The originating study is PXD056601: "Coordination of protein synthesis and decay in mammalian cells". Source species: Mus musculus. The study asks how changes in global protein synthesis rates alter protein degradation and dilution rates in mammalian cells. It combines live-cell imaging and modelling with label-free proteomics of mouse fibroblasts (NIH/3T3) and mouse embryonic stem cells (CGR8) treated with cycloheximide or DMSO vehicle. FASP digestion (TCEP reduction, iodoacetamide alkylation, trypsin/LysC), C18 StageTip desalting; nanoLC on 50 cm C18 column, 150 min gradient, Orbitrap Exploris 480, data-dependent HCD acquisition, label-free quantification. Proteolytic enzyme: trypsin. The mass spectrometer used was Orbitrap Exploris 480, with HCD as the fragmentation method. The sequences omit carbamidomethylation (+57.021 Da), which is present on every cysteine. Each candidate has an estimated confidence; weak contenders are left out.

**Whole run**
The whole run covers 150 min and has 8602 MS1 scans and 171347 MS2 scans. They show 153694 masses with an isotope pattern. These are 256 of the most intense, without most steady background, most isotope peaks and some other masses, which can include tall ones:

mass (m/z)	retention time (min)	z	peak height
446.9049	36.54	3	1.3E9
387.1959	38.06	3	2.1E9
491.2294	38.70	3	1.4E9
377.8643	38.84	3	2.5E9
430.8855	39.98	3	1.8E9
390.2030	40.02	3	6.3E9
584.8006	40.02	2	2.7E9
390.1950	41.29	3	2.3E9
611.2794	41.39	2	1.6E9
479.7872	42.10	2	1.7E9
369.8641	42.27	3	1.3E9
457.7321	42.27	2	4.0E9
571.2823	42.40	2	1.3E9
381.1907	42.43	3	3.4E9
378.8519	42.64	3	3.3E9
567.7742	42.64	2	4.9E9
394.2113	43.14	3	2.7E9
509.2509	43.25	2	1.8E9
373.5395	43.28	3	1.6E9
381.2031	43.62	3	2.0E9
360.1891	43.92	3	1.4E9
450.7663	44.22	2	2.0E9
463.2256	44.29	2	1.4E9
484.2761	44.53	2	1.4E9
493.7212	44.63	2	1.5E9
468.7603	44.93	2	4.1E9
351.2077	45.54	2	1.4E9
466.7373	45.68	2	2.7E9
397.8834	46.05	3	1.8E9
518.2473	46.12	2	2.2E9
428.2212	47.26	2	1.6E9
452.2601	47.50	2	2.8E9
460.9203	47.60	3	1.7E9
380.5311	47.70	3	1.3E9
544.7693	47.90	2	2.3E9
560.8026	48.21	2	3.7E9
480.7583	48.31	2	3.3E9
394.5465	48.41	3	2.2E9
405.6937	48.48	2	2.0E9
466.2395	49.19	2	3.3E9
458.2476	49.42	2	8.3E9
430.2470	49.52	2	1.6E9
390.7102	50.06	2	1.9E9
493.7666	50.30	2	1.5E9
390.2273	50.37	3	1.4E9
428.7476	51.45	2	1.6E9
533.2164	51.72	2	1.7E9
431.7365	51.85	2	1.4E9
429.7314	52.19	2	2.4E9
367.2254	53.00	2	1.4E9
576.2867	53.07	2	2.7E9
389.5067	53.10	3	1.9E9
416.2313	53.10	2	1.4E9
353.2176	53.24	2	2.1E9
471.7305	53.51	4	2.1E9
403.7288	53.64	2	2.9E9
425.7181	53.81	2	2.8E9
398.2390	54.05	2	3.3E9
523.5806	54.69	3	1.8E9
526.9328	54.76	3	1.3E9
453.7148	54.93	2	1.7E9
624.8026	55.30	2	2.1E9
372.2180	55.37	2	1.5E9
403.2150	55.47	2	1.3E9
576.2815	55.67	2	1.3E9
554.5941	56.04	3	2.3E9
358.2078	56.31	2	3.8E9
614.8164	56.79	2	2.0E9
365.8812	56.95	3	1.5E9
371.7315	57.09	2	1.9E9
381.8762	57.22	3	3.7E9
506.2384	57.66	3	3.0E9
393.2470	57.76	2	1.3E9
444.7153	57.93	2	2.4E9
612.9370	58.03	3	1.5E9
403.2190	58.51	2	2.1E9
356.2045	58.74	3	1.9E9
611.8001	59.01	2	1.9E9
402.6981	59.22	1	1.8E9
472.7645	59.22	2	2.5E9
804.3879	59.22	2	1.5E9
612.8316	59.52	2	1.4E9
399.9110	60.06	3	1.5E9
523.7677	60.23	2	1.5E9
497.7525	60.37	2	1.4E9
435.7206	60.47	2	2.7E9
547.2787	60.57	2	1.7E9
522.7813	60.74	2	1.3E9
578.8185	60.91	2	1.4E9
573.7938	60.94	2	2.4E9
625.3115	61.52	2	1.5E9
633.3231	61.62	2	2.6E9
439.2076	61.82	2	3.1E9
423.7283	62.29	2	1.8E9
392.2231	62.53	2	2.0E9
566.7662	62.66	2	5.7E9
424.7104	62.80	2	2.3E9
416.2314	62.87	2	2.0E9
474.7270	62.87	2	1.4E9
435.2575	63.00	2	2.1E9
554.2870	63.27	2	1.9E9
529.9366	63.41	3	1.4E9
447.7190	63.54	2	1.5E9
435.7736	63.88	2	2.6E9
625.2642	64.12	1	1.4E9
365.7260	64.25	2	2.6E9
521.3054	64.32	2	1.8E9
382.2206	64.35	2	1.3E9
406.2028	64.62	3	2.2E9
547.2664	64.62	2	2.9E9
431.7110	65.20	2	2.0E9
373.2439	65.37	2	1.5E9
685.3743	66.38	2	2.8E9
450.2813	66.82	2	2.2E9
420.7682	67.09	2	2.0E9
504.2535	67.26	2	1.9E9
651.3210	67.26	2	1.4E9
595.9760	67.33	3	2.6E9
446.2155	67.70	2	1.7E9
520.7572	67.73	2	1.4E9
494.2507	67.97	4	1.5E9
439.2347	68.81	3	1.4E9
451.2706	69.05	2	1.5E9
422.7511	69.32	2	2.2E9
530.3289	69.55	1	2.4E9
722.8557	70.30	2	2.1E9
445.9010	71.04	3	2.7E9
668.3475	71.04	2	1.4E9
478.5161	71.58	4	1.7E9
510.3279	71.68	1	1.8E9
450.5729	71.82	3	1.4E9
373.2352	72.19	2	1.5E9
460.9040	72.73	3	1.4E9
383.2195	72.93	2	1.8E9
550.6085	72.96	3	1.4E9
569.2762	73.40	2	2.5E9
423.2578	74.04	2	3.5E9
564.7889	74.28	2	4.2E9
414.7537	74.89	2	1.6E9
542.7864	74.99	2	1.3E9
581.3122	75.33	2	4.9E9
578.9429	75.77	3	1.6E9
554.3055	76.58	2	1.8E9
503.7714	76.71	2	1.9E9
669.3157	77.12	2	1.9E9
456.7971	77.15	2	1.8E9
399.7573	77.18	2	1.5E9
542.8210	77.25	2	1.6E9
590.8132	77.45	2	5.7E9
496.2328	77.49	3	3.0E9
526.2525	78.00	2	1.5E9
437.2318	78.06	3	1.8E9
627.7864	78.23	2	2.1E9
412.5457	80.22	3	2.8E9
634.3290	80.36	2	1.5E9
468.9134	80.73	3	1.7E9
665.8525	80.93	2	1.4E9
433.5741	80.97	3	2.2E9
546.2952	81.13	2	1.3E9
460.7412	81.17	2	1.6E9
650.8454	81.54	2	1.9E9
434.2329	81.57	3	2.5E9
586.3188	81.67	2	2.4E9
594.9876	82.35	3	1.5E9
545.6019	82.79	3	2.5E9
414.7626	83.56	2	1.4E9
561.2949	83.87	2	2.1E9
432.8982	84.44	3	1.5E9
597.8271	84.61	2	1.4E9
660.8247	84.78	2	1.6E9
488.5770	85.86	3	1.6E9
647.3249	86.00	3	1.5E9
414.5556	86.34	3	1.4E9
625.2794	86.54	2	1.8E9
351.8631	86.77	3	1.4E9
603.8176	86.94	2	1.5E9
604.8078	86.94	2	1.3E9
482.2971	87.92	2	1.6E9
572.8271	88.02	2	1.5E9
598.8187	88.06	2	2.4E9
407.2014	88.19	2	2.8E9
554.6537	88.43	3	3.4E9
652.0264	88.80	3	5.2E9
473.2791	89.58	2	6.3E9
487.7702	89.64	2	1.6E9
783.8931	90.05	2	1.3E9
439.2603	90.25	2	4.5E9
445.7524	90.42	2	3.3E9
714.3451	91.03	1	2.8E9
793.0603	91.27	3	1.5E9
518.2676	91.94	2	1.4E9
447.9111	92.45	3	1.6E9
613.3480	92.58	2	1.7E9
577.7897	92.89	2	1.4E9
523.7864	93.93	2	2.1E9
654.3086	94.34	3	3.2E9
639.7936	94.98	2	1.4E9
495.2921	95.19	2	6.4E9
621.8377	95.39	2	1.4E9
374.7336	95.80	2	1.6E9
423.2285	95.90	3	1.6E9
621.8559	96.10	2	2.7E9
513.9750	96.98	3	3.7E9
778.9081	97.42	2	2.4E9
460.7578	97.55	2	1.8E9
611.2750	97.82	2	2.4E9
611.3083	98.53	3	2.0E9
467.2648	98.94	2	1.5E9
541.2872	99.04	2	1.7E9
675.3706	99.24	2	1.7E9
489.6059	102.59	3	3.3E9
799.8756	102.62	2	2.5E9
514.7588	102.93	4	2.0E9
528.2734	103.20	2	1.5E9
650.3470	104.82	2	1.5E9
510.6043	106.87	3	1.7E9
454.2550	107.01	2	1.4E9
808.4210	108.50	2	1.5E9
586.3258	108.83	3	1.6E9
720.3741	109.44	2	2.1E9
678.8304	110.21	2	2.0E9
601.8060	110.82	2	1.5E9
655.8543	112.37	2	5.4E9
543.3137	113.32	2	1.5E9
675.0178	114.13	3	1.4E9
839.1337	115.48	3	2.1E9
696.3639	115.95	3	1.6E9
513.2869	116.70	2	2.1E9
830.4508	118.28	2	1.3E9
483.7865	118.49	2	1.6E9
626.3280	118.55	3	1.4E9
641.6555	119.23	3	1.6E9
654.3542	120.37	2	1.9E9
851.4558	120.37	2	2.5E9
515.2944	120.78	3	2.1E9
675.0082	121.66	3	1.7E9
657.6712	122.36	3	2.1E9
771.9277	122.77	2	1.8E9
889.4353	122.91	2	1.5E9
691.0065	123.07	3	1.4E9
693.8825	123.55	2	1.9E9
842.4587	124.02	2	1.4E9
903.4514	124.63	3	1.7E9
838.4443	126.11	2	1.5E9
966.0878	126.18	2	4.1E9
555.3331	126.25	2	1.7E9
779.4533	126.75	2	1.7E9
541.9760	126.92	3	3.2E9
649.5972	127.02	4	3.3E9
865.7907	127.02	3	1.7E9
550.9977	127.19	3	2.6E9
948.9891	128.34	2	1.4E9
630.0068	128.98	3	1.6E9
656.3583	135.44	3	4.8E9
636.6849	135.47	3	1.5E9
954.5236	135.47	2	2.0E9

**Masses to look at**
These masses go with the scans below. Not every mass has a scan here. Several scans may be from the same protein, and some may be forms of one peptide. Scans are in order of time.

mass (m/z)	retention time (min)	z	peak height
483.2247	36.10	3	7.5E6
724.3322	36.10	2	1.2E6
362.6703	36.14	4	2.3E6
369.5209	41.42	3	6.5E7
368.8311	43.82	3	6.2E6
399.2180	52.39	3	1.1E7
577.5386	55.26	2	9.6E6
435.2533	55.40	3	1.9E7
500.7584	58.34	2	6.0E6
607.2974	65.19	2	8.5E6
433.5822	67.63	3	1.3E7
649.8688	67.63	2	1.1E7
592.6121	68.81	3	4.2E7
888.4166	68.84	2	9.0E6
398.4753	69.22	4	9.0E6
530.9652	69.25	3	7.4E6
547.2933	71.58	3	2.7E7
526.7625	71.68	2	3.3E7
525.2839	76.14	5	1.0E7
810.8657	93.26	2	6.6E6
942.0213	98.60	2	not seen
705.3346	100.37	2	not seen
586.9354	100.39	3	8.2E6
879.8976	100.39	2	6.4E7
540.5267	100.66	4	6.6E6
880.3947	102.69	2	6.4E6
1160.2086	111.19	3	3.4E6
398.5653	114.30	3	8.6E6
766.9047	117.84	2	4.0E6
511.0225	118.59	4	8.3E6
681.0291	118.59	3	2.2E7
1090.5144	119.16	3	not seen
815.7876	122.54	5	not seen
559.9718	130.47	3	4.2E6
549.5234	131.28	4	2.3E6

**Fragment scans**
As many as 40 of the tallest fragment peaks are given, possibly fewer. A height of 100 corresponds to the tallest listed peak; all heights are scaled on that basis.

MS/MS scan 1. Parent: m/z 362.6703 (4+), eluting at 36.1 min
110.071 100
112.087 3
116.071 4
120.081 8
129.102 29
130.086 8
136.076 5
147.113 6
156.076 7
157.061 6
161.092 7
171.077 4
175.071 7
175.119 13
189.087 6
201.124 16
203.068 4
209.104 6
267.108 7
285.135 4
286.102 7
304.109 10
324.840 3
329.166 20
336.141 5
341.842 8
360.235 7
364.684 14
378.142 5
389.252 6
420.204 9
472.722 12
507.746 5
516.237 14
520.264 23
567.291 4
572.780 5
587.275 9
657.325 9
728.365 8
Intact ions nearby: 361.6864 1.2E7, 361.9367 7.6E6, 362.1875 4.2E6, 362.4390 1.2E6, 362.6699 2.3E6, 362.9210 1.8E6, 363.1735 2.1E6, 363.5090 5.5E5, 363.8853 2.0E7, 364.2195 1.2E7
Shortlist:
#1 TSDLSSEAHCGKR (confidence 99%)
Assigned peaks:
| m/z | ion |
|---|---|
| 175.119 | y1 |
| 360.235 | y3 |
| 520.264 | y4 |
| 657.325 | y5 |
| 329.166 | y5^2 |
| 728.365 | y6 |
| 364.684 | y6^2 |
| 472.722 | y8^2 |
| 516.237 | y9^2 |
| 572.780 | y10^2 |
| 189.087 | b2 |
| 420.204 | y7-H2O^2 |
| 171.077 | b2-H2O |
| 286.102 | b3-H2O |
| 161.092 | a2 |
| 157.061 | SS-H2O internal |
| 175.071 | SS internal |
| 201.124 | LS internal |
| 203.068 | SD internal |
| 209.104 | AH internal |
| 110.071 | immonium H |
| 112.087 | immonium R-NH3 |

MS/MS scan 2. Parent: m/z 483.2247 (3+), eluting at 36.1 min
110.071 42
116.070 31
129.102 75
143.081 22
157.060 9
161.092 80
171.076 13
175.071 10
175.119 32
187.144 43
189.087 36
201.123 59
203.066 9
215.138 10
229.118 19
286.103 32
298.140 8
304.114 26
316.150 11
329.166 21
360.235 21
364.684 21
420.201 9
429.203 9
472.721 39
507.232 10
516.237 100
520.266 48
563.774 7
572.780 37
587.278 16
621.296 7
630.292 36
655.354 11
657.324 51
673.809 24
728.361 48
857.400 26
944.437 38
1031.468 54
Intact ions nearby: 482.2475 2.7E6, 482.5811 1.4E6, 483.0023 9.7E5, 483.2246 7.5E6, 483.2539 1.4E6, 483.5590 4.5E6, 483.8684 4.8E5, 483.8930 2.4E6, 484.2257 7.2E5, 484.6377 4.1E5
The same neutral mass as scan 1, at another charge and at about the same time. The peaks in common include scan 1's y4, y5, y5^2, y6, y6^2, y8^2, y9^2 and y10^2.
Shortlist:
#1 TSDLSSEAHCGKR (confidence 99%)
Assigned peaks:
| m/z | ion |
|---|---|
| 175.119 | y1 |
| 360.235 | y3 |
| 520.266 | y4 |
| 657.324 | y5 |
| 329.166 | y5^2 |
| 728.361 | y6 |
| 364.684 | y6^2 |
| 857.400 | y7 |
| 429.203 | y7^2 |
| 944.437 | y8 |
| 472.721 | y8^2 |
| 1031.468 | y9 |
| 516.237 | y9^2 |
| 572.780 | y10^2 |
| 630.292 | y11^2 |
| 673.809 | y12^2 |
| 189.087 | b2 |
| 304.114 | b3 |
| 420.201 | y7-H2O^2 |
| 507.232 | y9-H2O^2 |
| 563.774 | y10-H2O^2 |
| 171.076 | b2-H2O |
| 286.103 | b3-H2O |
| 161.092 | a2 |
| 157.060 | SS-H2O internal |
| 175.071 | SS internal |
| 201.123 | LS internal |
| 203.066 | SD internal |
| 229.118 | DL internal |
| 298.140 | SDL-H2O internal |
| 316.150 | SDL internal |
| 110.071 | immonium H |

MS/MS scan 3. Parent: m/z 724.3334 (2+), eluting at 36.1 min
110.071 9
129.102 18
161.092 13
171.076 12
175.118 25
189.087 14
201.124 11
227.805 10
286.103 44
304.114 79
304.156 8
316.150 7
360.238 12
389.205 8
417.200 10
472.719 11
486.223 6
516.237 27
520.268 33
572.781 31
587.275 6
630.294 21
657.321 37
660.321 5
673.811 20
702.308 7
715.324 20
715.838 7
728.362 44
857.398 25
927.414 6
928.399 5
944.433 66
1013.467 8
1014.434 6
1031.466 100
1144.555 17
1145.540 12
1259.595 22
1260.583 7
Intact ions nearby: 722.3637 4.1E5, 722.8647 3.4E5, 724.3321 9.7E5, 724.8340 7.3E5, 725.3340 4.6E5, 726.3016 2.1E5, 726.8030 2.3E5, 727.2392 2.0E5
Same neutral mass as scan 2, at another charge and at about the same time. The peaks in common include scan 2's y7, y8, y8^2, y9, y9^2, y10^2, y11^2 and y12^2.
Shortlist:
#1 TSDLSSEAHCGKR (confidence 99%)
Assigned peaks:
| m/z | ion |
|---|---|
| 175.118 | y1 |
| 360.238 | y3 |
| 520.268 | y4 |
| 657.321 | y5 |
| 728.362 | y6 |
| 857.398 | y7 |
| 944.433 | y8 |
| 472.719 | y8^2 |
| 1031.466 | y9 |
| 516.237 | y9^2 |
| 1144.555 | y10 |
| 572.781 | y10^2 |
| 1259.595 | y11 |
| 630.294 | y11^2 |
| 673.811 | y12^2 |
| 189.087 | b2 |
| 304.114 | b3 |
| 417.200 | b4 |
| 928.399 | b9 |
| 927.414 | y8-NH3 |
| 1013.467 | y9-H2O |
| 1014.434 | y9-NH3 |
| 171.076 | b2-H2O |
| 286.103 | b3-H2O |
| 486.223 | b5-H2O |
| 161.092 | a2 |
| 389.205 | a4 |
| 715.324 | precursor-H2O^2 |
| 201.124 | LS internal |
| 316.150 | SDL internal |
| 110.071 | immonium H |

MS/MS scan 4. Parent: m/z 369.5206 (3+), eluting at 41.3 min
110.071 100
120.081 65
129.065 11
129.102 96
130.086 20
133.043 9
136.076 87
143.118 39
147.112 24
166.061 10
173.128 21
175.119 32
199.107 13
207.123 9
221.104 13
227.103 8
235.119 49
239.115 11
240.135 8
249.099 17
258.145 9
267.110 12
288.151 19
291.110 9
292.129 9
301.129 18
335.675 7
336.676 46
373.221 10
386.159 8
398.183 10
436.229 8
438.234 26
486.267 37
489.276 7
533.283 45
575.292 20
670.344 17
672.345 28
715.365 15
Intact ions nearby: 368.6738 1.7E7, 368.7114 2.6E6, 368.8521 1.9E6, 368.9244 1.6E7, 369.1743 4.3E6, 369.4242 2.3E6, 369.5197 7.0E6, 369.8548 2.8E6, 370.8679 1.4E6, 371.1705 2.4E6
Shortlist:
#1 GIEHHPNFR (confidence 99%)
Assigned peaks:
| m/z | ion |
|---|---|
| 175.119 | y1 |
| 436.229 | y3 |
| 533.283 | y4 |
| 670.344 | y5 |
| 335.675 | y5^2 |
| 143.118 | a2 |
| 110.071 | immonium H |
| 120.081 | immonium F |

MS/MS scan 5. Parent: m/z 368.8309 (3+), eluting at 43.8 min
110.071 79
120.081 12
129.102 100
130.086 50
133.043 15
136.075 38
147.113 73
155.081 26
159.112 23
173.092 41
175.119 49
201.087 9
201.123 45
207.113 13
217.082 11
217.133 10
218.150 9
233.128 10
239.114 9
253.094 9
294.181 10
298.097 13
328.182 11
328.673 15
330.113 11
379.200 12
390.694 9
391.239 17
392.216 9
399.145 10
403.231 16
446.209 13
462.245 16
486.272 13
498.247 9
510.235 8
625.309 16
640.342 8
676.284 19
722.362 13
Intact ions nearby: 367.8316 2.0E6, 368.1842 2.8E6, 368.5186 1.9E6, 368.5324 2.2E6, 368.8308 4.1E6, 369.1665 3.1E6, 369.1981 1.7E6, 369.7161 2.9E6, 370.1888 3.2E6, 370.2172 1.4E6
Shortlist:
#1 AEDLCHTMK (confidence 99%)
Assigned peaks:
| m/z | ion |
|---|---|
| 147.113 | y1 |
| 379.200 | y3 |
| 676.284 | y5 |
| 201.087 | b2 |
| 129.102 | y1-H2O |
| 130.086 | y1-NH3 |
| 498.247 | y4-H2O |
| 173.092 | a2 |
| 399.145 | CHT internal |
| 110.071 | immonium H |
| 133.043 | immonium C(cam) |

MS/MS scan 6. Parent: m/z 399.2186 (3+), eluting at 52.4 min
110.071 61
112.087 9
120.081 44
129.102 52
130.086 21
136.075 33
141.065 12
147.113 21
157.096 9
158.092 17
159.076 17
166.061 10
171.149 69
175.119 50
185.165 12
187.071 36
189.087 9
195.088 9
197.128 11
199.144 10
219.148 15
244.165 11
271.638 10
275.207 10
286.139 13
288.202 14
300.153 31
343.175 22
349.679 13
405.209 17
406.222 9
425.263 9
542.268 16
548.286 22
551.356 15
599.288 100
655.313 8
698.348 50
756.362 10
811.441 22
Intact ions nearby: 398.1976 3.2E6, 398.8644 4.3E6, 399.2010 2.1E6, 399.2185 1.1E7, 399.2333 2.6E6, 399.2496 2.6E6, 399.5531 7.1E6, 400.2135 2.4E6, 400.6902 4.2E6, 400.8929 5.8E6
Shortlist:
#1 VVGELVGHTER (confidence 99%)
Assigned peaks:
| m/z | ion |
|---|---|
| 175.119 | y1 |
| 405.209 | y3 |
| 542.268 | y4 |
| 271.638 | y4^2 |
| 599.288 | y5 |
| 349.679 | y6^2 |
| 811.441 | y7 |
| 406.222 | y7^2 |
| 199.144 | b2 |
| 158.092 | y1-NH3 |
| 171.149 | a2 |
| 129.102 | VG-CO internal |
| 157.096 | VG internal |
| 159.076 | GE-CO internal |
| 187.071 | GE internal |
| 195.088 | GH internal |
| 286.139 | VGE internal |
| 300.153 | GEL internal |
| 110.071 | immonium H |
| 112.087 | immonium R-NH3 |

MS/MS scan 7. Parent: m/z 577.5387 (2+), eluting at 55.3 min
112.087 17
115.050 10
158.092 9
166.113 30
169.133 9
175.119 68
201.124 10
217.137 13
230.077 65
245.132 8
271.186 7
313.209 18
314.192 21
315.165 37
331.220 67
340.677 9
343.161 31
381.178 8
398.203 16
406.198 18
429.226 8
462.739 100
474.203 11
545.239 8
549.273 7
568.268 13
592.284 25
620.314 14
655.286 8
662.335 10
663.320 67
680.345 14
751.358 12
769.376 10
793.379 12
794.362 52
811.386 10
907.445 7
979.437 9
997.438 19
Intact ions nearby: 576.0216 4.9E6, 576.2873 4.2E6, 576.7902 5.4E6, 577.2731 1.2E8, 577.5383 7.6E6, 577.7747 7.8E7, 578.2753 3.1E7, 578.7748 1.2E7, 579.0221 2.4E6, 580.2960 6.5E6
Shortlist: no confident match
A peptide near this m/z would explain some peaks: GGDLMAYDRR, 2+, precursor 577.27. Ions: b2 115.050, y1 175.119, b3 230.077, y2 331.220, b4 343.161, b5 474.203, b6 545.239, y5 680.345, y6 811.386, b9 979.437

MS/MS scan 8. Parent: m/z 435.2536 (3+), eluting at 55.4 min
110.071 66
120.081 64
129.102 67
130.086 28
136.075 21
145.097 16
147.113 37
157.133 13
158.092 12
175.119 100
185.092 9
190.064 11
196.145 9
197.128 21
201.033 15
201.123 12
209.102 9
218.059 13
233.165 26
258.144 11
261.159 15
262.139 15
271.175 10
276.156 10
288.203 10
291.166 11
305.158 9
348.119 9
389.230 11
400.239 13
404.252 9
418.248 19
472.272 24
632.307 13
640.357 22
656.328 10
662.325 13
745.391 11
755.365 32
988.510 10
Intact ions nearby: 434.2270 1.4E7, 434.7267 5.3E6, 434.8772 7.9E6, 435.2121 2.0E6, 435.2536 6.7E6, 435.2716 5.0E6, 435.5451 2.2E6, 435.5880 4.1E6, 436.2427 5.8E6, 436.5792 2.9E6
Shortlist:
#1 QLAITHHVLSGK (confidence 90%)
Assigned peaks:
| m/z | ion |
|---|---|
| 147.113 | y1 |
| 291.166 | y3 |
| 404.252 | y4 |
| 129.102 | y1-H2O |
| 130.086 | y1-NH3 |
| 110.071 | immonium H |

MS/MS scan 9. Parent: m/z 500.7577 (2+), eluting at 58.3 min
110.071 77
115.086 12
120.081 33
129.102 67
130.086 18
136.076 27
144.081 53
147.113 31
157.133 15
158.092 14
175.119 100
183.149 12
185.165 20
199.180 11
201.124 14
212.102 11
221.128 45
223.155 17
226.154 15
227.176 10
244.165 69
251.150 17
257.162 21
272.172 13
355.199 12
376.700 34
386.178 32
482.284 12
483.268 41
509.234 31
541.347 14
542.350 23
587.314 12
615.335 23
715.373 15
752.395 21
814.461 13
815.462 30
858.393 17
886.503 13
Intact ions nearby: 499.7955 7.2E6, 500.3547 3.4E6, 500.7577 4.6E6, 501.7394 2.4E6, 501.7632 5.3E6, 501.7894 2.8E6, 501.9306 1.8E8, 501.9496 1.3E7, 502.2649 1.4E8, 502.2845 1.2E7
Shortlist:
#1 TFHIEEPK (confidence 98%)
Assigned peaks:
| m/z | ion |
|---|---|
| 147.113 | y1 |
| 244.165 | y2 |
| 615.335 | y5 |
| 752.395 | y6 |
| 376.700 | y6^2 |
| 386.178 | b3 |
| 129.102 | y1-H2O |
| 130.086 | y1-NH3 |
| 226.154 | y2-H2O |
| 355.199 | y3-H2O |
| 221.128 | a2 |
| 509.234 | HIEE internal |
| 110.071 | immonium H |
| 120.081 | immonium F |

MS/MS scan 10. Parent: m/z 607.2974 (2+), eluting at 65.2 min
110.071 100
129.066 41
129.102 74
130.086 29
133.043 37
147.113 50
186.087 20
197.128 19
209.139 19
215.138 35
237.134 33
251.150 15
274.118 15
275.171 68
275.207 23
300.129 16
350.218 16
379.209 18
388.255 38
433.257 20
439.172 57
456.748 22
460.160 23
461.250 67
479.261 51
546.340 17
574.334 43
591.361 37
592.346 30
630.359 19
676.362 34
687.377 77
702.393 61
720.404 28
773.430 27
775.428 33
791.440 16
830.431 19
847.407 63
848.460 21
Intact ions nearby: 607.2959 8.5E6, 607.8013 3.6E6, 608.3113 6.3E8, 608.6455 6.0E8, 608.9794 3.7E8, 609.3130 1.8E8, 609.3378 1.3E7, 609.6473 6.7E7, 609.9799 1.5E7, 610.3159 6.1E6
Shortlist:
#1 DWHVANTDKK (confidence 99%)
Assigned peaks:
| m/z | ion |
|---|---|
| 147.113 | y1 |
| 275.207 | y2 |
| 676.362 | y6 |
| 775.428 | y7 |
| 456.748 | y8^2 |
| 439.172 | b3 |
| 129.102 | y1-H2O |
| 130.086 | y1-NH3 |
| 379.209 | y7-H2O^2 |
| 274.118 | a2 |
| 110.071 | immonium H |

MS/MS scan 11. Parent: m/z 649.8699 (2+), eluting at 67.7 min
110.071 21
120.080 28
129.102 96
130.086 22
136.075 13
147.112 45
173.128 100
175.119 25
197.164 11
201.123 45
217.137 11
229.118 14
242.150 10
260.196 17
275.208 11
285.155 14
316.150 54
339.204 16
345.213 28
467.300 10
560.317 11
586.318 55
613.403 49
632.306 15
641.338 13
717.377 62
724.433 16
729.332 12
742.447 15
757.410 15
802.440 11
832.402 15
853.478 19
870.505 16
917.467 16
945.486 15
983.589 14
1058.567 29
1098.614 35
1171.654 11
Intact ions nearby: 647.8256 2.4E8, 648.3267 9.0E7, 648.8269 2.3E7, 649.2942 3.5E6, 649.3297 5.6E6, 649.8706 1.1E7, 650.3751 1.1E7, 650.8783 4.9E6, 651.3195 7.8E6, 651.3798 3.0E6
Shortlist:
#1 SIDLQEPLQKK (confidence 99%)
Assigned peaks:
| m/z | ion |
|---|---|
| 147.112 | y1 |
| 275.208 | y2 |
| 613.403 | y5 |
| 742.447 | y6 |
| 870.505 | y7 |
| 983.589 | y8 |
| 1098.614 | y9 |
| 201.123 | b2 |
| 316.150 | b3 |
| 129.102 | y1-H2O |
| 130.086 | y1-NH3 |
| 724.433 | y6-H2O |
| 853.478 | y7-NH3 |
| 173.128 | a2 |
| 229.118 | ID internal |
| 242.150 | LQ internal |
| 339.204 | PLQ internal |
| 467.300 | PLQK internal |
Likely co-fragmented peptide: KLLLDPSSTPTK, 2+, precursor 650.38. Ions: y3 345.213, y7 717.377, y8 832.402, y9 945.486, y10 1058.567, y11 1171.654

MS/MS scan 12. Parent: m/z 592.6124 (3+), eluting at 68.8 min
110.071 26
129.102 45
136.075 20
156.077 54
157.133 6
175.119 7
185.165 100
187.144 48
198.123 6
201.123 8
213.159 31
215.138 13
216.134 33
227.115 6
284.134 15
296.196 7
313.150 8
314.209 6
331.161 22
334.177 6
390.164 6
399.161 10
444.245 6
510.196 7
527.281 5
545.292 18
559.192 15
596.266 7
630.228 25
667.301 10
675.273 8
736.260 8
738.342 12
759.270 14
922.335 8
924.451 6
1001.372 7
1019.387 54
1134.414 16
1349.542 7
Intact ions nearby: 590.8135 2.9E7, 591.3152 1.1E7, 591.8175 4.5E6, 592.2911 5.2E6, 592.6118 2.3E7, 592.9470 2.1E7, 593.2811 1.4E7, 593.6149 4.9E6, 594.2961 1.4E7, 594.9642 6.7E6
Shortlist:
#1 LVTISKDPYEACDGAH (confidence 99%)
Assigned peaks:
| m/z | ion |
|---|---|
| 156.077 | y1 |
| 227.115 | y2 |
| 284.134 | y3 |
| 399.161 | y4 |
| 559.192 | y5 |
| 630.228 | y6 |
| 759.270 | y7 |
| 922.335 | y8 |
| 1019.387 | y9 |
| 510.196 | y9^2 |
| 1134.414 | y10 |
| 1349.542 | y12 |
| 675.273 | y12^2 |
| 213.159 | b2 |
| 314.209 | b3 |
| 1001.372 | y9-H2O |
| 296.196 | b3-H2O |
| 738.342 | b13-NH3^2 |
| 185.165 | a2 |
| 187.144 | TI-CO internal |
| 198.123 | SK-H2O internal |
| 201.123 | VT internal |
| 215.138 | TI internal |
| 216.134 | SK internal |
| 313.150 | SKD-H2O internal |
| 331.161 | SKD internal |
| 390.164 | PYE internal |
| 444.245 | ISKD internal |
| 736.260 | PYEACD internal |
| 110.071 | immonium H |
| 136.075 | immonium Y |

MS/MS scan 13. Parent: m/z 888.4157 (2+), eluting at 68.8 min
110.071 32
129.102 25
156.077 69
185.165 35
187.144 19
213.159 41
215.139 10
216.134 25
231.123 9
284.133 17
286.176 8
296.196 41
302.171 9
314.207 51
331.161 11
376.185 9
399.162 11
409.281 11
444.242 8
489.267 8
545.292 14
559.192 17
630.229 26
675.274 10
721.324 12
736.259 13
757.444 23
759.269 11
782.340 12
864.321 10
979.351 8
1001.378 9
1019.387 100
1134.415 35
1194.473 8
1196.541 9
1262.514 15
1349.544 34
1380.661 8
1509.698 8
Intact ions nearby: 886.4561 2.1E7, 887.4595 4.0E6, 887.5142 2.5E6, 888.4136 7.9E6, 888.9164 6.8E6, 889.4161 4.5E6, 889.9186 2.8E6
The same neutral mass as scan 12, in a different charge state and at about the same time. The peaks in common include scan 12's y4, y5, y6, y7, y9, y10, y12 and y12^2.
Shortlist:
#1 LVTISKDPYEACDGAH (confidence 99%)
Assigned peaks:
| m/z | ion |
|---|---|
| 156.077 | y1 |
| 284.133 | y3 |
| 399.162 | y4 |
| 559.192 | y5 |
| 630.229 | y6 |
| 759.269 | y7 |
| 1019.387 | y9 |
| 1134.415 | y10 |
| 1262.514 | y11 |
| 1349.544 | y12 |
| 675.274 | y12^2 |
| 782.340 | y14^2 |
| 213.159 | b2 |
| 314.207 | b3 |
| 757.444 | b7 |
| 1001.378 | y9-H2O |
| 296.196 | b3-H2O |
| 409.281 | b4-H2O |
| 185.165 | a2 |
| 187.144 | TI-CO internal |
| 215.139 | TI internal |
| 216.134 | SK internal |
| 302.171 | TIS internal |
| 331.161 | SKD internal |
| 444.242 | ISKD internal |
| 736.259 | PYEACD internal |
| 110.071 | immonium H |

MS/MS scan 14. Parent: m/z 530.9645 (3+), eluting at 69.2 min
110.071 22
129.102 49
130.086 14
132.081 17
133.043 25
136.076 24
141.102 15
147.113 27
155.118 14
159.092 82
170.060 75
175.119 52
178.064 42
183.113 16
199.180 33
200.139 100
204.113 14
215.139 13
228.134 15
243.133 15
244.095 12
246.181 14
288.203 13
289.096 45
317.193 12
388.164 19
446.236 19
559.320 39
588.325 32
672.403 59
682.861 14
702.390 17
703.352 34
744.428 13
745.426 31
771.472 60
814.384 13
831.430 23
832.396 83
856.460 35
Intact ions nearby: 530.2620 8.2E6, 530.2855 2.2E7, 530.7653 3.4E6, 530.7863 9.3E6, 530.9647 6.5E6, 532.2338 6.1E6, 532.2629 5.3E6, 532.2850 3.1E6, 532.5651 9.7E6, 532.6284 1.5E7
Shortlist:
#1 LIELYKEAGVGKDR (confidence 90%)
Assigned peaks:
| m/z | ion |
|---|---|
| 175.119 | y1 |
| 702.390 | y7 |
| 831.430 | y8 |
| 682.861 | y12^2 |
| 199.180 | a2 |
| 136.076 | immonium Y |
Likely co-fragmented peptide: CQVLLEAAR, 2+, precursor 530.28. Ions: b2 289.096, y3 317.193, b3 388.164, y4 446.236, y5 559.320, y6 672.403, y7 771.472

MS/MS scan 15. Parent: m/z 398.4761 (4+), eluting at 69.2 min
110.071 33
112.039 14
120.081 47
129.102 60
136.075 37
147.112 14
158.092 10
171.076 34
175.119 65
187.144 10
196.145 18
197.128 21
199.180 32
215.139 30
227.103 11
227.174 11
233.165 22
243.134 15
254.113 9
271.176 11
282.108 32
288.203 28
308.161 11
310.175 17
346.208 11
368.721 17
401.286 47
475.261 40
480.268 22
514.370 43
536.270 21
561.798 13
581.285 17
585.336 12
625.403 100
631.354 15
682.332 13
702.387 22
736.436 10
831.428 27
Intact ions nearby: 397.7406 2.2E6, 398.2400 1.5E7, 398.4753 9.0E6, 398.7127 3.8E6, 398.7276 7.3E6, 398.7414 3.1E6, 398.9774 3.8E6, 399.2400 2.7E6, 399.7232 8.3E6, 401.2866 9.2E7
The same neutral mass as scan 14, in a different charge state and at about the same time. Recurring here: that scan's y1, y7 and y8.
Shortlist:
#1 LIELYKEAGVGKDR (confidence 99%)
Assigned peaks:
| m/z | ion |
|---|---|
| 175.119 | y1 |
| 475.261 | y4 |
| 631.354 | y6 |
| 702.387 | y7 |
| 831.428 | y8 |
| 480.268 | y9^2 |
| 561.798 | y10^2 |
| 227.174 | b2 |
| 158.092 | y1-NH3 |
| 199.180 | a2 |
| 136.075 | immonium Y |

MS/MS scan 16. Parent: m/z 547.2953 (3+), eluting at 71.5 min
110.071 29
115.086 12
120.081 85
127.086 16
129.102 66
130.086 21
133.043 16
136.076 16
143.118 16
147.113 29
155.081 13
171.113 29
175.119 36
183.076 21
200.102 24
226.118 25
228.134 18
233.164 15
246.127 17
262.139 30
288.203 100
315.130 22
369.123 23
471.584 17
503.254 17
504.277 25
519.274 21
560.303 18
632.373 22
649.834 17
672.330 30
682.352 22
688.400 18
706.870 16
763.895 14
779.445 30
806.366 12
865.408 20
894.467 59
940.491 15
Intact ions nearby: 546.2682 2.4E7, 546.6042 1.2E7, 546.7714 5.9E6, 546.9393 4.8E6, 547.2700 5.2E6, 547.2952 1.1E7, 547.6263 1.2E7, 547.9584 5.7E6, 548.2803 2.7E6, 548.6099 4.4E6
Shortlist:
#1 LGGPQEEQIKNAIDK (confidence 99%)
Assigned peaks:
| m/z | ion |
|---|---|
| 147.113 | y1 |
| 262.139 | y2 |
| 560.303 | y5 |
| 688.400 | y6 |
| 706.870 | y12^2 |
| 471.584 | y12^3 |
| 763.895 | y14^2 |
| 171.113 | b2 |
| 228.134 | b3 |
| 129.102 | y1-H2O |
| 130.086 | y1-NH3 |
| 649.834 | y11-NH3^2 |
| 143.118 | a2 |

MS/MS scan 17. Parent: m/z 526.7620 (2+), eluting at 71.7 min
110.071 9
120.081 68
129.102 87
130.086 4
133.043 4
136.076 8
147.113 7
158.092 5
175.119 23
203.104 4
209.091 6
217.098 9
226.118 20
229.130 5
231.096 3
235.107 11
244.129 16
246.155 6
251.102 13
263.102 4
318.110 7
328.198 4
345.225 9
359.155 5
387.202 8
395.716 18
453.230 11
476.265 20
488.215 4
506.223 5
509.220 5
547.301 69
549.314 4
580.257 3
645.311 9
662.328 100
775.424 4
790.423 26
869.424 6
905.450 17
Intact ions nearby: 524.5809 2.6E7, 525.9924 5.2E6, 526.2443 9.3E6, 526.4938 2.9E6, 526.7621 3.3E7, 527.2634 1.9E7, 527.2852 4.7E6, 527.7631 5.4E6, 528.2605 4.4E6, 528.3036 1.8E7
Shortlist:
#1 FDKDAMVAR (confidence 99%)
Assigned peaks:
| m/z | ion |
|---|---|
| 175.119 | y1 |
| 246.155 | y2 |
| 345.225 | y3 |
| 476.265 | y4 |
| 547.301 | y5 |
| 662.328 | y6 |
| 790.423 | y7 |
| 395.716 | y7^2 |
| 905.450 | y8 |
| 453.230 | y8^2 |
| 263.102 | b2 |
| 506.223 | b4 |
| 158.092 | y1-NH3 |
| 229.130 | y2-NH3 |
| 328.198 | y3-NH3 |
| 387.202 | y7-NH3^2 |
| 488.215 | b4-H2O |
| 235.107 | a2 |
| 244.129 | DK internal |
| 318.110 | DAM internal |
| 359.155 | DKD internal |
| 120.081 | immonium F |

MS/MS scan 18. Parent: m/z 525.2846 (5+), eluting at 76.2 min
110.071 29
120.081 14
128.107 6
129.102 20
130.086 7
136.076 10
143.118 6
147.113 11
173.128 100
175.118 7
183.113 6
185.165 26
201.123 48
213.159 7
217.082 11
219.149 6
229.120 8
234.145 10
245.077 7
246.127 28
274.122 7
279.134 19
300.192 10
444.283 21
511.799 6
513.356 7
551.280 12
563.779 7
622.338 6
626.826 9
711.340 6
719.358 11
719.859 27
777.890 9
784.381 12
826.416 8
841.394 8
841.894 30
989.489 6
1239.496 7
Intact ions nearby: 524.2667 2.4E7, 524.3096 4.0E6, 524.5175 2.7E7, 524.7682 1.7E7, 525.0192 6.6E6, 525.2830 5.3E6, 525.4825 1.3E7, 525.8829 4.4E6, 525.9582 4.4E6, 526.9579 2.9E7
Shortlist:
#1 TVVTEHTLHQHTISALHWSPTVK (confidence 60%)
Assigned peaks:
| m/z | ion |
|---|---|
| 147.113 | y1 |
| 444.283 | y4 |
| 201.123 | b2 |
| 300.192 | b3 |
| 129.102 | y1-H2O |
| 130.086 | y1-NH3 |
| 183.113 | b2-H2O |
| 173.128 | a2 |
| 110.071 | immonium H |

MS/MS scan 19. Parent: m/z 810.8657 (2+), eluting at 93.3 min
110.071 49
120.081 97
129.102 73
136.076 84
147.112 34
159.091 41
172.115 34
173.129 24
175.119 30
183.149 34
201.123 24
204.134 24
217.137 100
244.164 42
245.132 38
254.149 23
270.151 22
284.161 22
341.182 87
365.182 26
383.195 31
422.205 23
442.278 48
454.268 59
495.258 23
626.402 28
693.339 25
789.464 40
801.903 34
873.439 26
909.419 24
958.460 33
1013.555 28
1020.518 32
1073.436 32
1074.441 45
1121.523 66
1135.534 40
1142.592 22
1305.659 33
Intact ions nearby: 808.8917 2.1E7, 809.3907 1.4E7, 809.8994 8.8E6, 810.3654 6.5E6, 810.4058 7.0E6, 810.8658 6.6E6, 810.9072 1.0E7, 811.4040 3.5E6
Shortlist:
#1 CDPIDFSNSPEALR (confidence 90%)
Assigned peaks:
| m/z | ion |
|---|---|
| 175.119 | y1 |
| 873.439 | y8 |
| 1020.518 | y9 |
| 1135.534 | y10 |
| 120.081 | immonium F |
Likely co-fragmented peptide: QWYESHYALPLGR, 2+, precursor 810.40. Ions: y4 442.278, y6 626.402, y7 789.464, y9 1013.555, y10 1142.592, y11 1305.659

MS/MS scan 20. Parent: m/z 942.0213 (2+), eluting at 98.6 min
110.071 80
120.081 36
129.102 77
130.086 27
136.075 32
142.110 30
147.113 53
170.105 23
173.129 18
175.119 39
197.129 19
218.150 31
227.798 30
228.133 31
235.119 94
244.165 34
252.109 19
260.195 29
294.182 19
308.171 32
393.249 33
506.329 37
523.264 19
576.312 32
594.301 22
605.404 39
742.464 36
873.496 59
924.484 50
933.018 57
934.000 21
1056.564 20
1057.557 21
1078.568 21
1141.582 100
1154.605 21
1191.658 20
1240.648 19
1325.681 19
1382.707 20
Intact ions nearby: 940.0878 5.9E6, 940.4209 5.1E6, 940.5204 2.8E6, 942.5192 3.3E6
Shortlist:
#1 HPPVVLVPGDLGNQLEAK (confidence 90%)
Assigned peaks:
| m/z | ion |
|---|---|
| 147.113 | y1 |
| 218.150 | y2 |
| 1141.582 | y11 |
| 1240.648 | y12 |
| 873.496 | y17^2 |
| 235.119 | b2 |
| 742.464 | b7 |
| 129.102 | y1-H2O |
| 130.086 | y1-NH3 |
| 933.018 | precursor-H2O^2 |
| 294.182 | PPV internal |
| 393.249 | PPVV internal |
| 605.404 | PPVVLV internal |
| 110.071 | immonium H |

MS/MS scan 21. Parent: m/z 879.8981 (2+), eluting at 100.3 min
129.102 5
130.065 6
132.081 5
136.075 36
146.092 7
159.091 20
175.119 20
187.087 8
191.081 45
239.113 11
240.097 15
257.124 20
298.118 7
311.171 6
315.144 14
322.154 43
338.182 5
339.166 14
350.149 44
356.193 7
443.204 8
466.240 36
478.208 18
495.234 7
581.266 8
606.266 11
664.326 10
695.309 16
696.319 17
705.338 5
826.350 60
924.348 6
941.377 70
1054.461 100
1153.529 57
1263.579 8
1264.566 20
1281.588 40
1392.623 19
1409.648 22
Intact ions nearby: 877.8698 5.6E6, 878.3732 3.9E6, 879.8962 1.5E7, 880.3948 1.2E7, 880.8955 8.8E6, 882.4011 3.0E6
Shortlist:
#1 YWQQVIDMNDYQR (confidence 99%)
Assigned peaks:
| m/z | ion |
|---|---|
| 175.119 | y1 |
| 466.240 | y3 |
| 581.266 | y4 |
| 695.309 | y5 |
| 826.350 | y6 |
| 941.377 | y7 |
| 1054.461 | y8 |
| 1153.529 | y9 |
| 1281.588 | y10 |
| 1409.648 | y11 |
| 350.149 | b2 |
| 478.208 | b3 |
| 606.266 | b4 |
| 705.338 | b5 |
| 924.348 | y7-NH3 |
| 1263.579 | y10-H2O |
| 1264.566 | y10-NH3 |
| 1392.623 | y11-NH3 |
| 696.319 | y11-H2O^2 |
| 322.154 | a2 |
| 257.124 | QQ internal |
| 315.144 | WQ internal |
| 356.193 | QQV internal |
| 443.204 | WQQ internal |
| 136.075 | immonium Y |
| 159.091 | immonium W |

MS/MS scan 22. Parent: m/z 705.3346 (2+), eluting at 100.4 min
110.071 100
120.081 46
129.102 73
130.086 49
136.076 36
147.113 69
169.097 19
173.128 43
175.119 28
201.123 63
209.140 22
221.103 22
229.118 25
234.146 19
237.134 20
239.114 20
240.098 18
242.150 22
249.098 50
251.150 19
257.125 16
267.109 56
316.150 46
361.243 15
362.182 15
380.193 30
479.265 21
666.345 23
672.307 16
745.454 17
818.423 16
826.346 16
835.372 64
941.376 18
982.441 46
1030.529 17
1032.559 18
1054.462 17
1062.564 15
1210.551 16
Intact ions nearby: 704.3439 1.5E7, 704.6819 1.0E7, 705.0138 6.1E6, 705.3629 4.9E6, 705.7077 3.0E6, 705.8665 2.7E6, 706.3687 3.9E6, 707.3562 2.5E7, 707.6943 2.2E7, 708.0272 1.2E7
Compared with scan 21, this peptide measures about 349.13 Da lighter. The peaks in common include scan 21's y1, y6, y7 and y8.
Shortlist:
#1 QQVIDMNDYQR (confidence 80%)
Assigned peaks:
| m/z | ion |
|---|---|
| 175.119 | y1 |
| 826.346 | y6 |
| 941.376 | y7 |
| 1054.462 | y8 |
| 257.125 | b2 |
| 239.114 | b2-H2O |
| 240.098 | b2-NH3 |
| 136.076 | immonium Y |

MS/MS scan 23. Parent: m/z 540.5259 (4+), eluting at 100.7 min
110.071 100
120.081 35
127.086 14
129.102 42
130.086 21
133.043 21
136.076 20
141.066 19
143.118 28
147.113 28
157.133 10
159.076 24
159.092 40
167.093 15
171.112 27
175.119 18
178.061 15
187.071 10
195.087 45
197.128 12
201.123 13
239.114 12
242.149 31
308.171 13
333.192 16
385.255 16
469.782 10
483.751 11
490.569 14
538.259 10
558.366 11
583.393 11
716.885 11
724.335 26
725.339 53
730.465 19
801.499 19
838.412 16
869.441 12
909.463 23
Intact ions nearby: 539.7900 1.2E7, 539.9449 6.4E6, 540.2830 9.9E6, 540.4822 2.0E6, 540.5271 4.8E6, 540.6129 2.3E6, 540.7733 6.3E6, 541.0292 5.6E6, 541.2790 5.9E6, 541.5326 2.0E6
Shortlist:
#1 GHLESGHPELFHQLMLWK (confidence 90%)
Assigned peaks:
| m/z | ion |
|---|---|
| 147.113 | y1 |
| 333.192 | y2 |
| 195.087 | b2 |
| 308.171 | b3 |
| 490.569 | b13^3 |
| 129.102 | y1-H2O |
| 130.086 | y1-NH3 |
| 167.093 | a2 |
| 110.071 | immonium H |
| 120.081 | immonium F |
| 159.092 | immonium W |

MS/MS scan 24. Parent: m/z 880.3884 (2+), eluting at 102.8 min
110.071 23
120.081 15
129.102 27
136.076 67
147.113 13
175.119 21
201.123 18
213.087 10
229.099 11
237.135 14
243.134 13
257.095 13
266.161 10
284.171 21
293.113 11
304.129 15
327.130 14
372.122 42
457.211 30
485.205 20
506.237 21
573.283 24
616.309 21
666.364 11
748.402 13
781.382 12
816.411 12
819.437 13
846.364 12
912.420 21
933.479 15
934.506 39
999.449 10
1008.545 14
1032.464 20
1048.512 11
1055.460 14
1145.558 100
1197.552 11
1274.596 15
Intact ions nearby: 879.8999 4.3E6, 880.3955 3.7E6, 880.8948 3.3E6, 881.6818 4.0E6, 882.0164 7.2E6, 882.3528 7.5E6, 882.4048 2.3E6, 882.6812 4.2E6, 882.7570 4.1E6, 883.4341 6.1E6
Shortlist:
#1 ASYYEISVDDGPWEK as its M+1 isotope (confidence 80%)
Assigned peaks:
| m/z | ion |
|---|---|
| 147.113 | y1 |
| 616.309 | y5 |
| 846.364 | y7 |
| 1032.464 | y9 |
| 1145.558 | y10 |
| 573.283 | y10^2 |
| 1274.596 | y11 |
| 485.205 | b4 |
| 129.102 | y1-H2O |
| 304.129 | b3-H2O |
| 457.211 | a4 |
| 136.076 | immonium Y |

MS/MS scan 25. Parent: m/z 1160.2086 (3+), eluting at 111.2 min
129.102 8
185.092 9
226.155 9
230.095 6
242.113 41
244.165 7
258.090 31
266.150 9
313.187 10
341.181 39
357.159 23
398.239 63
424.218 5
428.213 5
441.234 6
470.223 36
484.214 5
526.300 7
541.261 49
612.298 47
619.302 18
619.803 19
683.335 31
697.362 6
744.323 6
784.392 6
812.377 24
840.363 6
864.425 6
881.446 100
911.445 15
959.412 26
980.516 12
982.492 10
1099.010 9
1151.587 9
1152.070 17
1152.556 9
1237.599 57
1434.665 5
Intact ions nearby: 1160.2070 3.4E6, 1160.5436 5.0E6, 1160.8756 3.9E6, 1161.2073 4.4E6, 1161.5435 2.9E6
Shortlist:
#1 [+42.0106]-AAGVEAAAEVAATEPKMEEESGAPCVPSGNGAPGPK (confidence 99%)
Assigned peaks:
| m/z | ion |
|---|---|
| 244.165 | y2 |
| 398.239 | y4 |
| 526.300 | y6 |
| 697.362 | y8 |
| 784.392 | y9 |
| 881.446 | y10 |
| 980.516 | y11 |
| 1237.599 | y13 |
| 619.302 | y13^2 |
| 185.092 | b2 |
| 242.113 | b3 |
| 341.181 | b4 |
| 470.223 | b5 |
| 541.261 | b6 |
| 612.298 | b7 |
| 683.335 | b8 |
| 812.377 | b9 |
| 911.445 | b10 |
| 129.102 | y1-H2O |
| 226.155 | y2-H2O |
| 864.425 | y10-NH3 |
| 1434.665 | y16-H2O |
| 313.187 | a4 |
| 230.095 | PC-CO internal |
| 258.090 | PC internal |
| 357.159 | PCV internal |
| 484.214 | PSGNGA internal |
| 744.323 | PKMEEE internal |
| 619.803 | y13^2 isotope |

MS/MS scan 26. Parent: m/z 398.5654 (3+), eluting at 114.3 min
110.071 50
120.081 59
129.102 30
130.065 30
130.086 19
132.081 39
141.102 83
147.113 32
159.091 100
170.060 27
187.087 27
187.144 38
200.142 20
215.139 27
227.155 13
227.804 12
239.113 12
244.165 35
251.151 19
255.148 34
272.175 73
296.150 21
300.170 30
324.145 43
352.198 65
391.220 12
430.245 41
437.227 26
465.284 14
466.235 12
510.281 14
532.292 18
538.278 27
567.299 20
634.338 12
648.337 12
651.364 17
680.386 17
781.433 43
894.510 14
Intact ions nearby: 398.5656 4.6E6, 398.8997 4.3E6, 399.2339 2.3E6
Shortlist:
#1 LWLTLHWPK (confidence 99%)
Assigned peaks:
| m/z | ion |
|---|---|
| 147.113 | y1 |
| 244.165 | y2 |
| 430.245 | y3 |
| 567.299 | y4 |
| 680.386 | y5 |
| 781.433 | y6 |
| 391.220 | y6^2 |
| 894.510 | y7 |
| 300.170 | b2 |
| 129.102 | y1-H2O |
| 130.086 | y1-NH3 |
| 532.292 | y8-NH3^2 |
| 272.175 | a2 |
| 187.144 | LT-CO internal |
| 215.139 | LT internal |
| 251.151 | LH internal |
| 296.150 | HW-CO internal |
| 324.145 | HW internal |
| 352.198 | TLH internal |
| 437.227 | LHW internal |
| 465.284 | LTLH internal |
| 538.278 | TLHW internal |
| 110.071 | immonium H |
| 159.091 | immonium W |

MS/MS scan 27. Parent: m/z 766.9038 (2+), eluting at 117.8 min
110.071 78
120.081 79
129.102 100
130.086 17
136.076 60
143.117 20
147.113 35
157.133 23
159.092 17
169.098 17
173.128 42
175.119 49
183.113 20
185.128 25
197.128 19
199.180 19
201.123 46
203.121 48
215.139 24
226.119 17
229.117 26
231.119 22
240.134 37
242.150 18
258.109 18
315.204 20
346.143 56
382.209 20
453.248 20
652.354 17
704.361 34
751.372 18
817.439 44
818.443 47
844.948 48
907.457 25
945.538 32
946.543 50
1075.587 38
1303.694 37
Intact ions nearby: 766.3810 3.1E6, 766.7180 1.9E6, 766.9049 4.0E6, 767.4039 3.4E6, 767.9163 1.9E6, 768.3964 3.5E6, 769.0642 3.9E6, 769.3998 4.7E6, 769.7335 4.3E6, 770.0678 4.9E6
Shortlist:
#1 MVDLEKLEEALSR (confidence 99%)
Assigned peaks:
| m/z | ion |
|---|---|
| 175.119 | y1 |
| 704.361 | y6 |
| 817.439 | y7 |
| 945.538 | y8 |
| 231.119 | b2 |
| 346.143 | b3 |
| 203.121 | a2 |

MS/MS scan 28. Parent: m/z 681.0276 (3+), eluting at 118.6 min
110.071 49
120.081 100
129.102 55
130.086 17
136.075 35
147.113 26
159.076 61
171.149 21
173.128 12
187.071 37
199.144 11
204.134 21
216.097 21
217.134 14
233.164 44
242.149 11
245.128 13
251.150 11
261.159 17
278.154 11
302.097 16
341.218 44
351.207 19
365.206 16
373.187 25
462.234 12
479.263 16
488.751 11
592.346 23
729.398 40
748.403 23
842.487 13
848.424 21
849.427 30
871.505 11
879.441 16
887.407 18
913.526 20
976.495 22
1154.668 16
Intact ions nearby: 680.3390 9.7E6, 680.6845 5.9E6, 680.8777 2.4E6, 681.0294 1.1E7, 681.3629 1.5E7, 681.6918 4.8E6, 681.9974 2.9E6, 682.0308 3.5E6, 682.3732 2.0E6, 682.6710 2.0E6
Shortlist:
#1 DADTQDKILQALHLQFGK (confidence 99%)
Assigned peaks:
| m/z | ion |
|---|---|
| 147.113 | y1 |
| 204.134 | y2 |
| 479.263 | y4 |
| 592.346 | y5 |
| 729.398 | y6 |
| 365.206 | y6^2 |
| 842.487 | y7 |
| 913.526 | y8 |
| 1154.668 | y10 |
| 187.071 | b2 |
| 302.097 | b3 |
| 887.407 | b8 |
| 129.102 | y1-H2O |
| 130.086 | y1-NH3 |
| 462.234 | y4-NH3 |
| 159.076 | a2 |
| 242.149 | LQ internal |
| 251.150 | LH internal |
| 110.071 | immonium H |
| 120.081 | immonium F |

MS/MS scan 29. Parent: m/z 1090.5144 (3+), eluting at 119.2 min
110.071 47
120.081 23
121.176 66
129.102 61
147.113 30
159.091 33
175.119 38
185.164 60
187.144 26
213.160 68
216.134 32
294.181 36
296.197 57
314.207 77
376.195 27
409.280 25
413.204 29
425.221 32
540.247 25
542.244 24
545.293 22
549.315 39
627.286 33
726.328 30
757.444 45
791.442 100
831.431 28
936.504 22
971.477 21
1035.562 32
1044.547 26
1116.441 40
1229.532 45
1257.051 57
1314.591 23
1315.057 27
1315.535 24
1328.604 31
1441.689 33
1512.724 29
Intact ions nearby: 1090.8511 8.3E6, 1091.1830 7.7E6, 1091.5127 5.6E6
Against scan 13, the neutral mass is about 1493.70 Da heavier. The peaks in common include that scan's b2, b3 and b7.
Shortlist:
#1 LVTISKDPYEACDGAHALVICTEWDMFK (confidence 90%)
Assigned peaks:
| m/z | ion |
|---|---|
| 147.113 | y1 |
| 294.181 | y2 |
| 425.221 | y3 |
| 540.247 | y4 |
| 726.328 | y5 |
| 1116.441 | y8 |
| 1229.532 | y9 |
| 1328.604 | y10 |
| 1441.689 | y11 |
| 1512.724 | y12 |
| 1257.051 | y21^2 |
| 213.160 | b2 |
| 314.207 | b3 |
| 757.444 | b7 |
| 971.477 | b18^2 |
| 129.102 | y1-H2O |
| 296.197 | b3-H2O |
| 409.280 | b4-H2O |
| 185.164 | a2 |
| 216.134 | SK internal |
| 110.071 | immonium H |
| 120.081 | immonium F |
| 159.091 | immonium W |
Likely co-fragmented peptide: LNDHFPLVVWQTGSGTQTNMNVNEVISNR, 3+, precursor 1090.87. Ions: y1 175.119, y3 376.195, b5 627.286, y7 831.431, b9 1035.562, y9 1044.547

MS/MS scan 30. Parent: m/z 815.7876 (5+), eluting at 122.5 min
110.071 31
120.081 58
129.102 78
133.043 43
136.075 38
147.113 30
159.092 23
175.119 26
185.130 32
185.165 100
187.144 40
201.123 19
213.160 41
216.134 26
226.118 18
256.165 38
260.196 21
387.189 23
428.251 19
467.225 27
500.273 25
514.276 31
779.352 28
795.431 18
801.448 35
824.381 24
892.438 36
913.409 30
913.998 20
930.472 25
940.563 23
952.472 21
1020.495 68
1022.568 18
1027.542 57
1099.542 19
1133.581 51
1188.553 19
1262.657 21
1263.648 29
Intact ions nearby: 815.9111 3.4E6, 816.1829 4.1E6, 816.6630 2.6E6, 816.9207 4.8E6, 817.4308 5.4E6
Compared with scan 29, the neutral mass is about 805.38 Da heavier. Shared peaks include scan 29's b2. Moved by the same mass: that scan's y1 to 952.472 (y7 here), y2 to 1099.542 (y8 here).
Shortlist:
#1 LVTISKDPYEACDGAHALVICTEWDMFKELDYER (confidence 60%)
Assigned peaks:
| m/z | ion |
|---|---|
| 175.119 | y1 |
| 467.225 | y3 |
| 824.381 | y6 |
| 952.472 | y7 |
| 1099.542 | y8 |
| 213.160 | b2 |
| 185.165 | a2 |
| 110.071 | immonium H |
| 120.081 | immonium F |
| 133.043 | immonium C(cam) |
| 136.075 | immonium Y |
| 159.092 | immonium W |

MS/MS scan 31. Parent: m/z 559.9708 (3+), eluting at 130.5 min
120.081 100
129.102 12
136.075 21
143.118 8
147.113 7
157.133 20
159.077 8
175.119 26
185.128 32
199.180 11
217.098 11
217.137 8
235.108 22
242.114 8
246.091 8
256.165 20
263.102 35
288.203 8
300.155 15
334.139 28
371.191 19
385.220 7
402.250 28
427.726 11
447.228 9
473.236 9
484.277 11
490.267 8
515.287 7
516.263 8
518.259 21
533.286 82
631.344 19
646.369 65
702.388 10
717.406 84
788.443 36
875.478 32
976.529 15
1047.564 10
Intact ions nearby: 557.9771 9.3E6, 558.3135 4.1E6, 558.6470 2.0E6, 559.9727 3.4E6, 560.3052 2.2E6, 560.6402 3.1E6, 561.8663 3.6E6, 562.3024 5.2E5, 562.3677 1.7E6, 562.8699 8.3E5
Shortlist:
#1 FDALALATSAALMNIR (confidence 99%)
Assigned peaks:
| m/z | ion |
|---|---|
| 175.119 | y1 |
| 288.203 | y2 |
| 402.250 | y3 |
| 533.286 | y4 |
| 646.369 | y5 |
| 717.406 | y6 |
| 788.443 | y7 |
| 875.478 | y8 |
| 976.529 | y9 |
| 1047.564 | y10 |
| 263.102 | b2 |
| 334.139 | b3 |
| 447.228 | b4 |
| 518.259 | b5 |
| 631.344 | b6 |
| 702.388 | b7 |
| 385.220 | y3-NH3 |
| 516.263 | y4-NH3 |
| 235.108 | a2 |
| 490.267 | a5 |
| 157.133 | AL-CO internal |
| 159.077 | SA internal |
| 185.128 | AL internal |
| 246.091 | MN internal |
| 256.165 | ALA internal |
| 300.155 | DAL internal |
| 371.191 | DALA internal |
| 120.081 | immonium F |

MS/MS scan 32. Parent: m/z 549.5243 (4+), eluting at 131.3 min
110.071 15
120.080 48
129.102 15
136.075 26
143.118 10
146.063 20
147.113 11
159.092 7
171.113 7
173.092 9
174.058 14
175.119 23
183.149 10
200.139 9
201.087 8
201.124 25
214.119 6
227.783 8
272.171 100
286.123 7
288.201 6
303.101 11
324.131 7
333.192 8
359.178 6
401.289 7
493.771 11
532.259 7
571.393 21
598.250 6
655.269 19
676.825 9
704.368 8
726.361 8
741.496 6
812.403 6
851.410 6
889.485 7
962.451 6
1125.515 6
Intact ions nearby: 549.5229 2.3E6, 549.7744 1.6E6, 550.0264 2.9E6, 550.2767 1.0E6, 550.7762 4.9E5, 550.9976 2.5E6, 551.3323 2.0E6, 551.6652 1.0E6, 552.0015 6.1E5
Shortlist:
#1 [+42.0106]-MEAVVNLYHELMKHADPR (confidence 70%)
Assigned peaks:
| m/z | ion |
|---|---|
| 175.119 | y1 |
| 272.171 | y2 |
| 812.403 | y13^2 |
| 174.058 | b1 |
| 303.101 | b2 |
| 146.063 | a1 |
| 324.131 | HAD internal |
| 110.071 | immonium H |
| 136.075 | immonium Y |

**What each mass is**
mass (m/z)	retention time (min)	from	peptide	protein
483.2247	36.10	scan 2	TSDLSSEAHCGKR	Luzp1
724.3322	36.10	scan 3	TSDLSSEAHCGKR	Luzp1
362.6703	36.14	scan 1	TSDLSSEAHCGKR	Luzp1
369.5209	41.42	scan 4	GIEHHPNFR	Gne
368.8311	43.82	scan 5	AEDLCHTMK	Luzp1
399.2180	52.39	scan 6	VVGELVGHTER	Gemin5
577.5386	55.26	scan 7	unknown	-
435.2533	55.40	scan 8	QLAITHHVLSGK	Bles03
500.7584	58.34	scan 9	TFHIEEPK	Pigt
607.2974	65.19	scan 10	DWHVANTDKK	Taldo1
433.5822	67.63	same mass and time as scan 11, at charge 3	SIDLQEPLQKK	Gne
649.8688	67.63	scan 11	SIDLQEPLQKK	Gne
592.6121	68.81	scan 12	LVTISKDPYEACDGAH	Ugdh
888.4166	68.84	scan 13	LVTISKDPYEACDGAH	Ugdh
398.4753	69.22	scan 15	LIELYKEAGVGKDR	Taldo1
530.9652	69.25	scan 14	LIELYKEAGVGKDR	Taldo1
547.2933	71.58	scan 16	LGGPQEEQIKNAIDK	Taldo1
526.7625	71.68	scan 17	FDKDAMVAR	Taldo1
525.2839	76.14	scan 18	TVVTEHTLHQHTISALHWSPTVK (uncertain)	Gemin5, if the peptide is right
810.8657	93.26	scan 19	CDPIDFSNSPEALR	Elovl1
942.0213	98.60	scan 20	HPPVVLVPGDLGNQLEAK	Pla2g15
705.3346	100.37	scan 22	QQVIDMNDYQR (uncertain)	Ugdh, if the peptide is right
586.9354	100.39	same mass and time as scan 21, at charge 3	YWQQVIDMNDYQR	Ugdh
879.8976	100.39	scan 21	YWQQVIDMNDYQR	Ugdh
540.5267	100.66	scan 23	GHLESGHPELFHQLMLWK	Gemin5
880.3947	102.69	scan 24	ASYYEISVDDGPWEK as its M+1 isotope (uncertain)	-
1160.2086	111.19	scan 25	[+42.0106]-AAGVEAAAEVAATEPKMEEESGAPCVPSGNGAPGPK	Hnrnpm
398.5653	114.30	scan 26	LWLTLHWPK	Gemin5
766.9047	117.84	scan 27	MVDLEKLEEALSR	Luzp1
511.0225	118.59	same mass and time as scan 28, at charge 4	DADTQDKILQALHLQFGK	Gne
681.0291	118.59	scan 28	DADTQDKILQALHLQFGK	Gne
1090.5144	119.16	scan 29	LVTISKDPYEACDGAHALVICTEWDMFK	Ugdh
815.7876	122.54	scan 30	LVTISKDPYEACDGAHALVICTEWDMFKELDYER (uncertain)	Ugdh, if the peptide is right
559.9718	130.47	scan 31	FDALALATSAALMNIR	Gne
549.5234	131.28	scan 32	[+42.0106]-MEAVVNLYHELMKHADPR (uncertain)	Elovl1, if the peptide is right

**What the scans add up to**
- Scans 1, 2, 3, 5 and 27: 3 peptides of Leucine zipper protein 1 (Luzp1, Q8R4U7). These scans cover residues 85-93, 117-129 and 531-543 of its 1068 residues.
- Scans 4, 11, 28 and 31: 4 peptides of Bifunctional UDP-N-acetylglucosamine 2-epimerase/N-acetylmannosamine kinase (Gne, Q91WG8). These scans cover residues 114-129, 269-277, 336-353 and 376-386 of its 722 residues.
- Scans 6, 23 and 26: 3 peptides of Gem-associated protein 5 (Gemin5, Q8BX17). These scans cover residues 56-66, 285-293 and 911-928 of its 1502 residues. Scan 18 may belong here too.
- Scans 10, 14, 15, 16 and 17: 4 peptides of Transaldolase (Taldo1, Q93092). These scans cover residues 72-86, 113-121, 125-138 and 195-204 of its 337 residues.
- Scans 12, 13, 21 and 29: 3 peptides of UDP-glucose 6-dehydrogenase (Ugdh, O70475). These scans cover residues 299-311 and 394-421 of its 493 residues. Scans 22 and 30 may belong here too.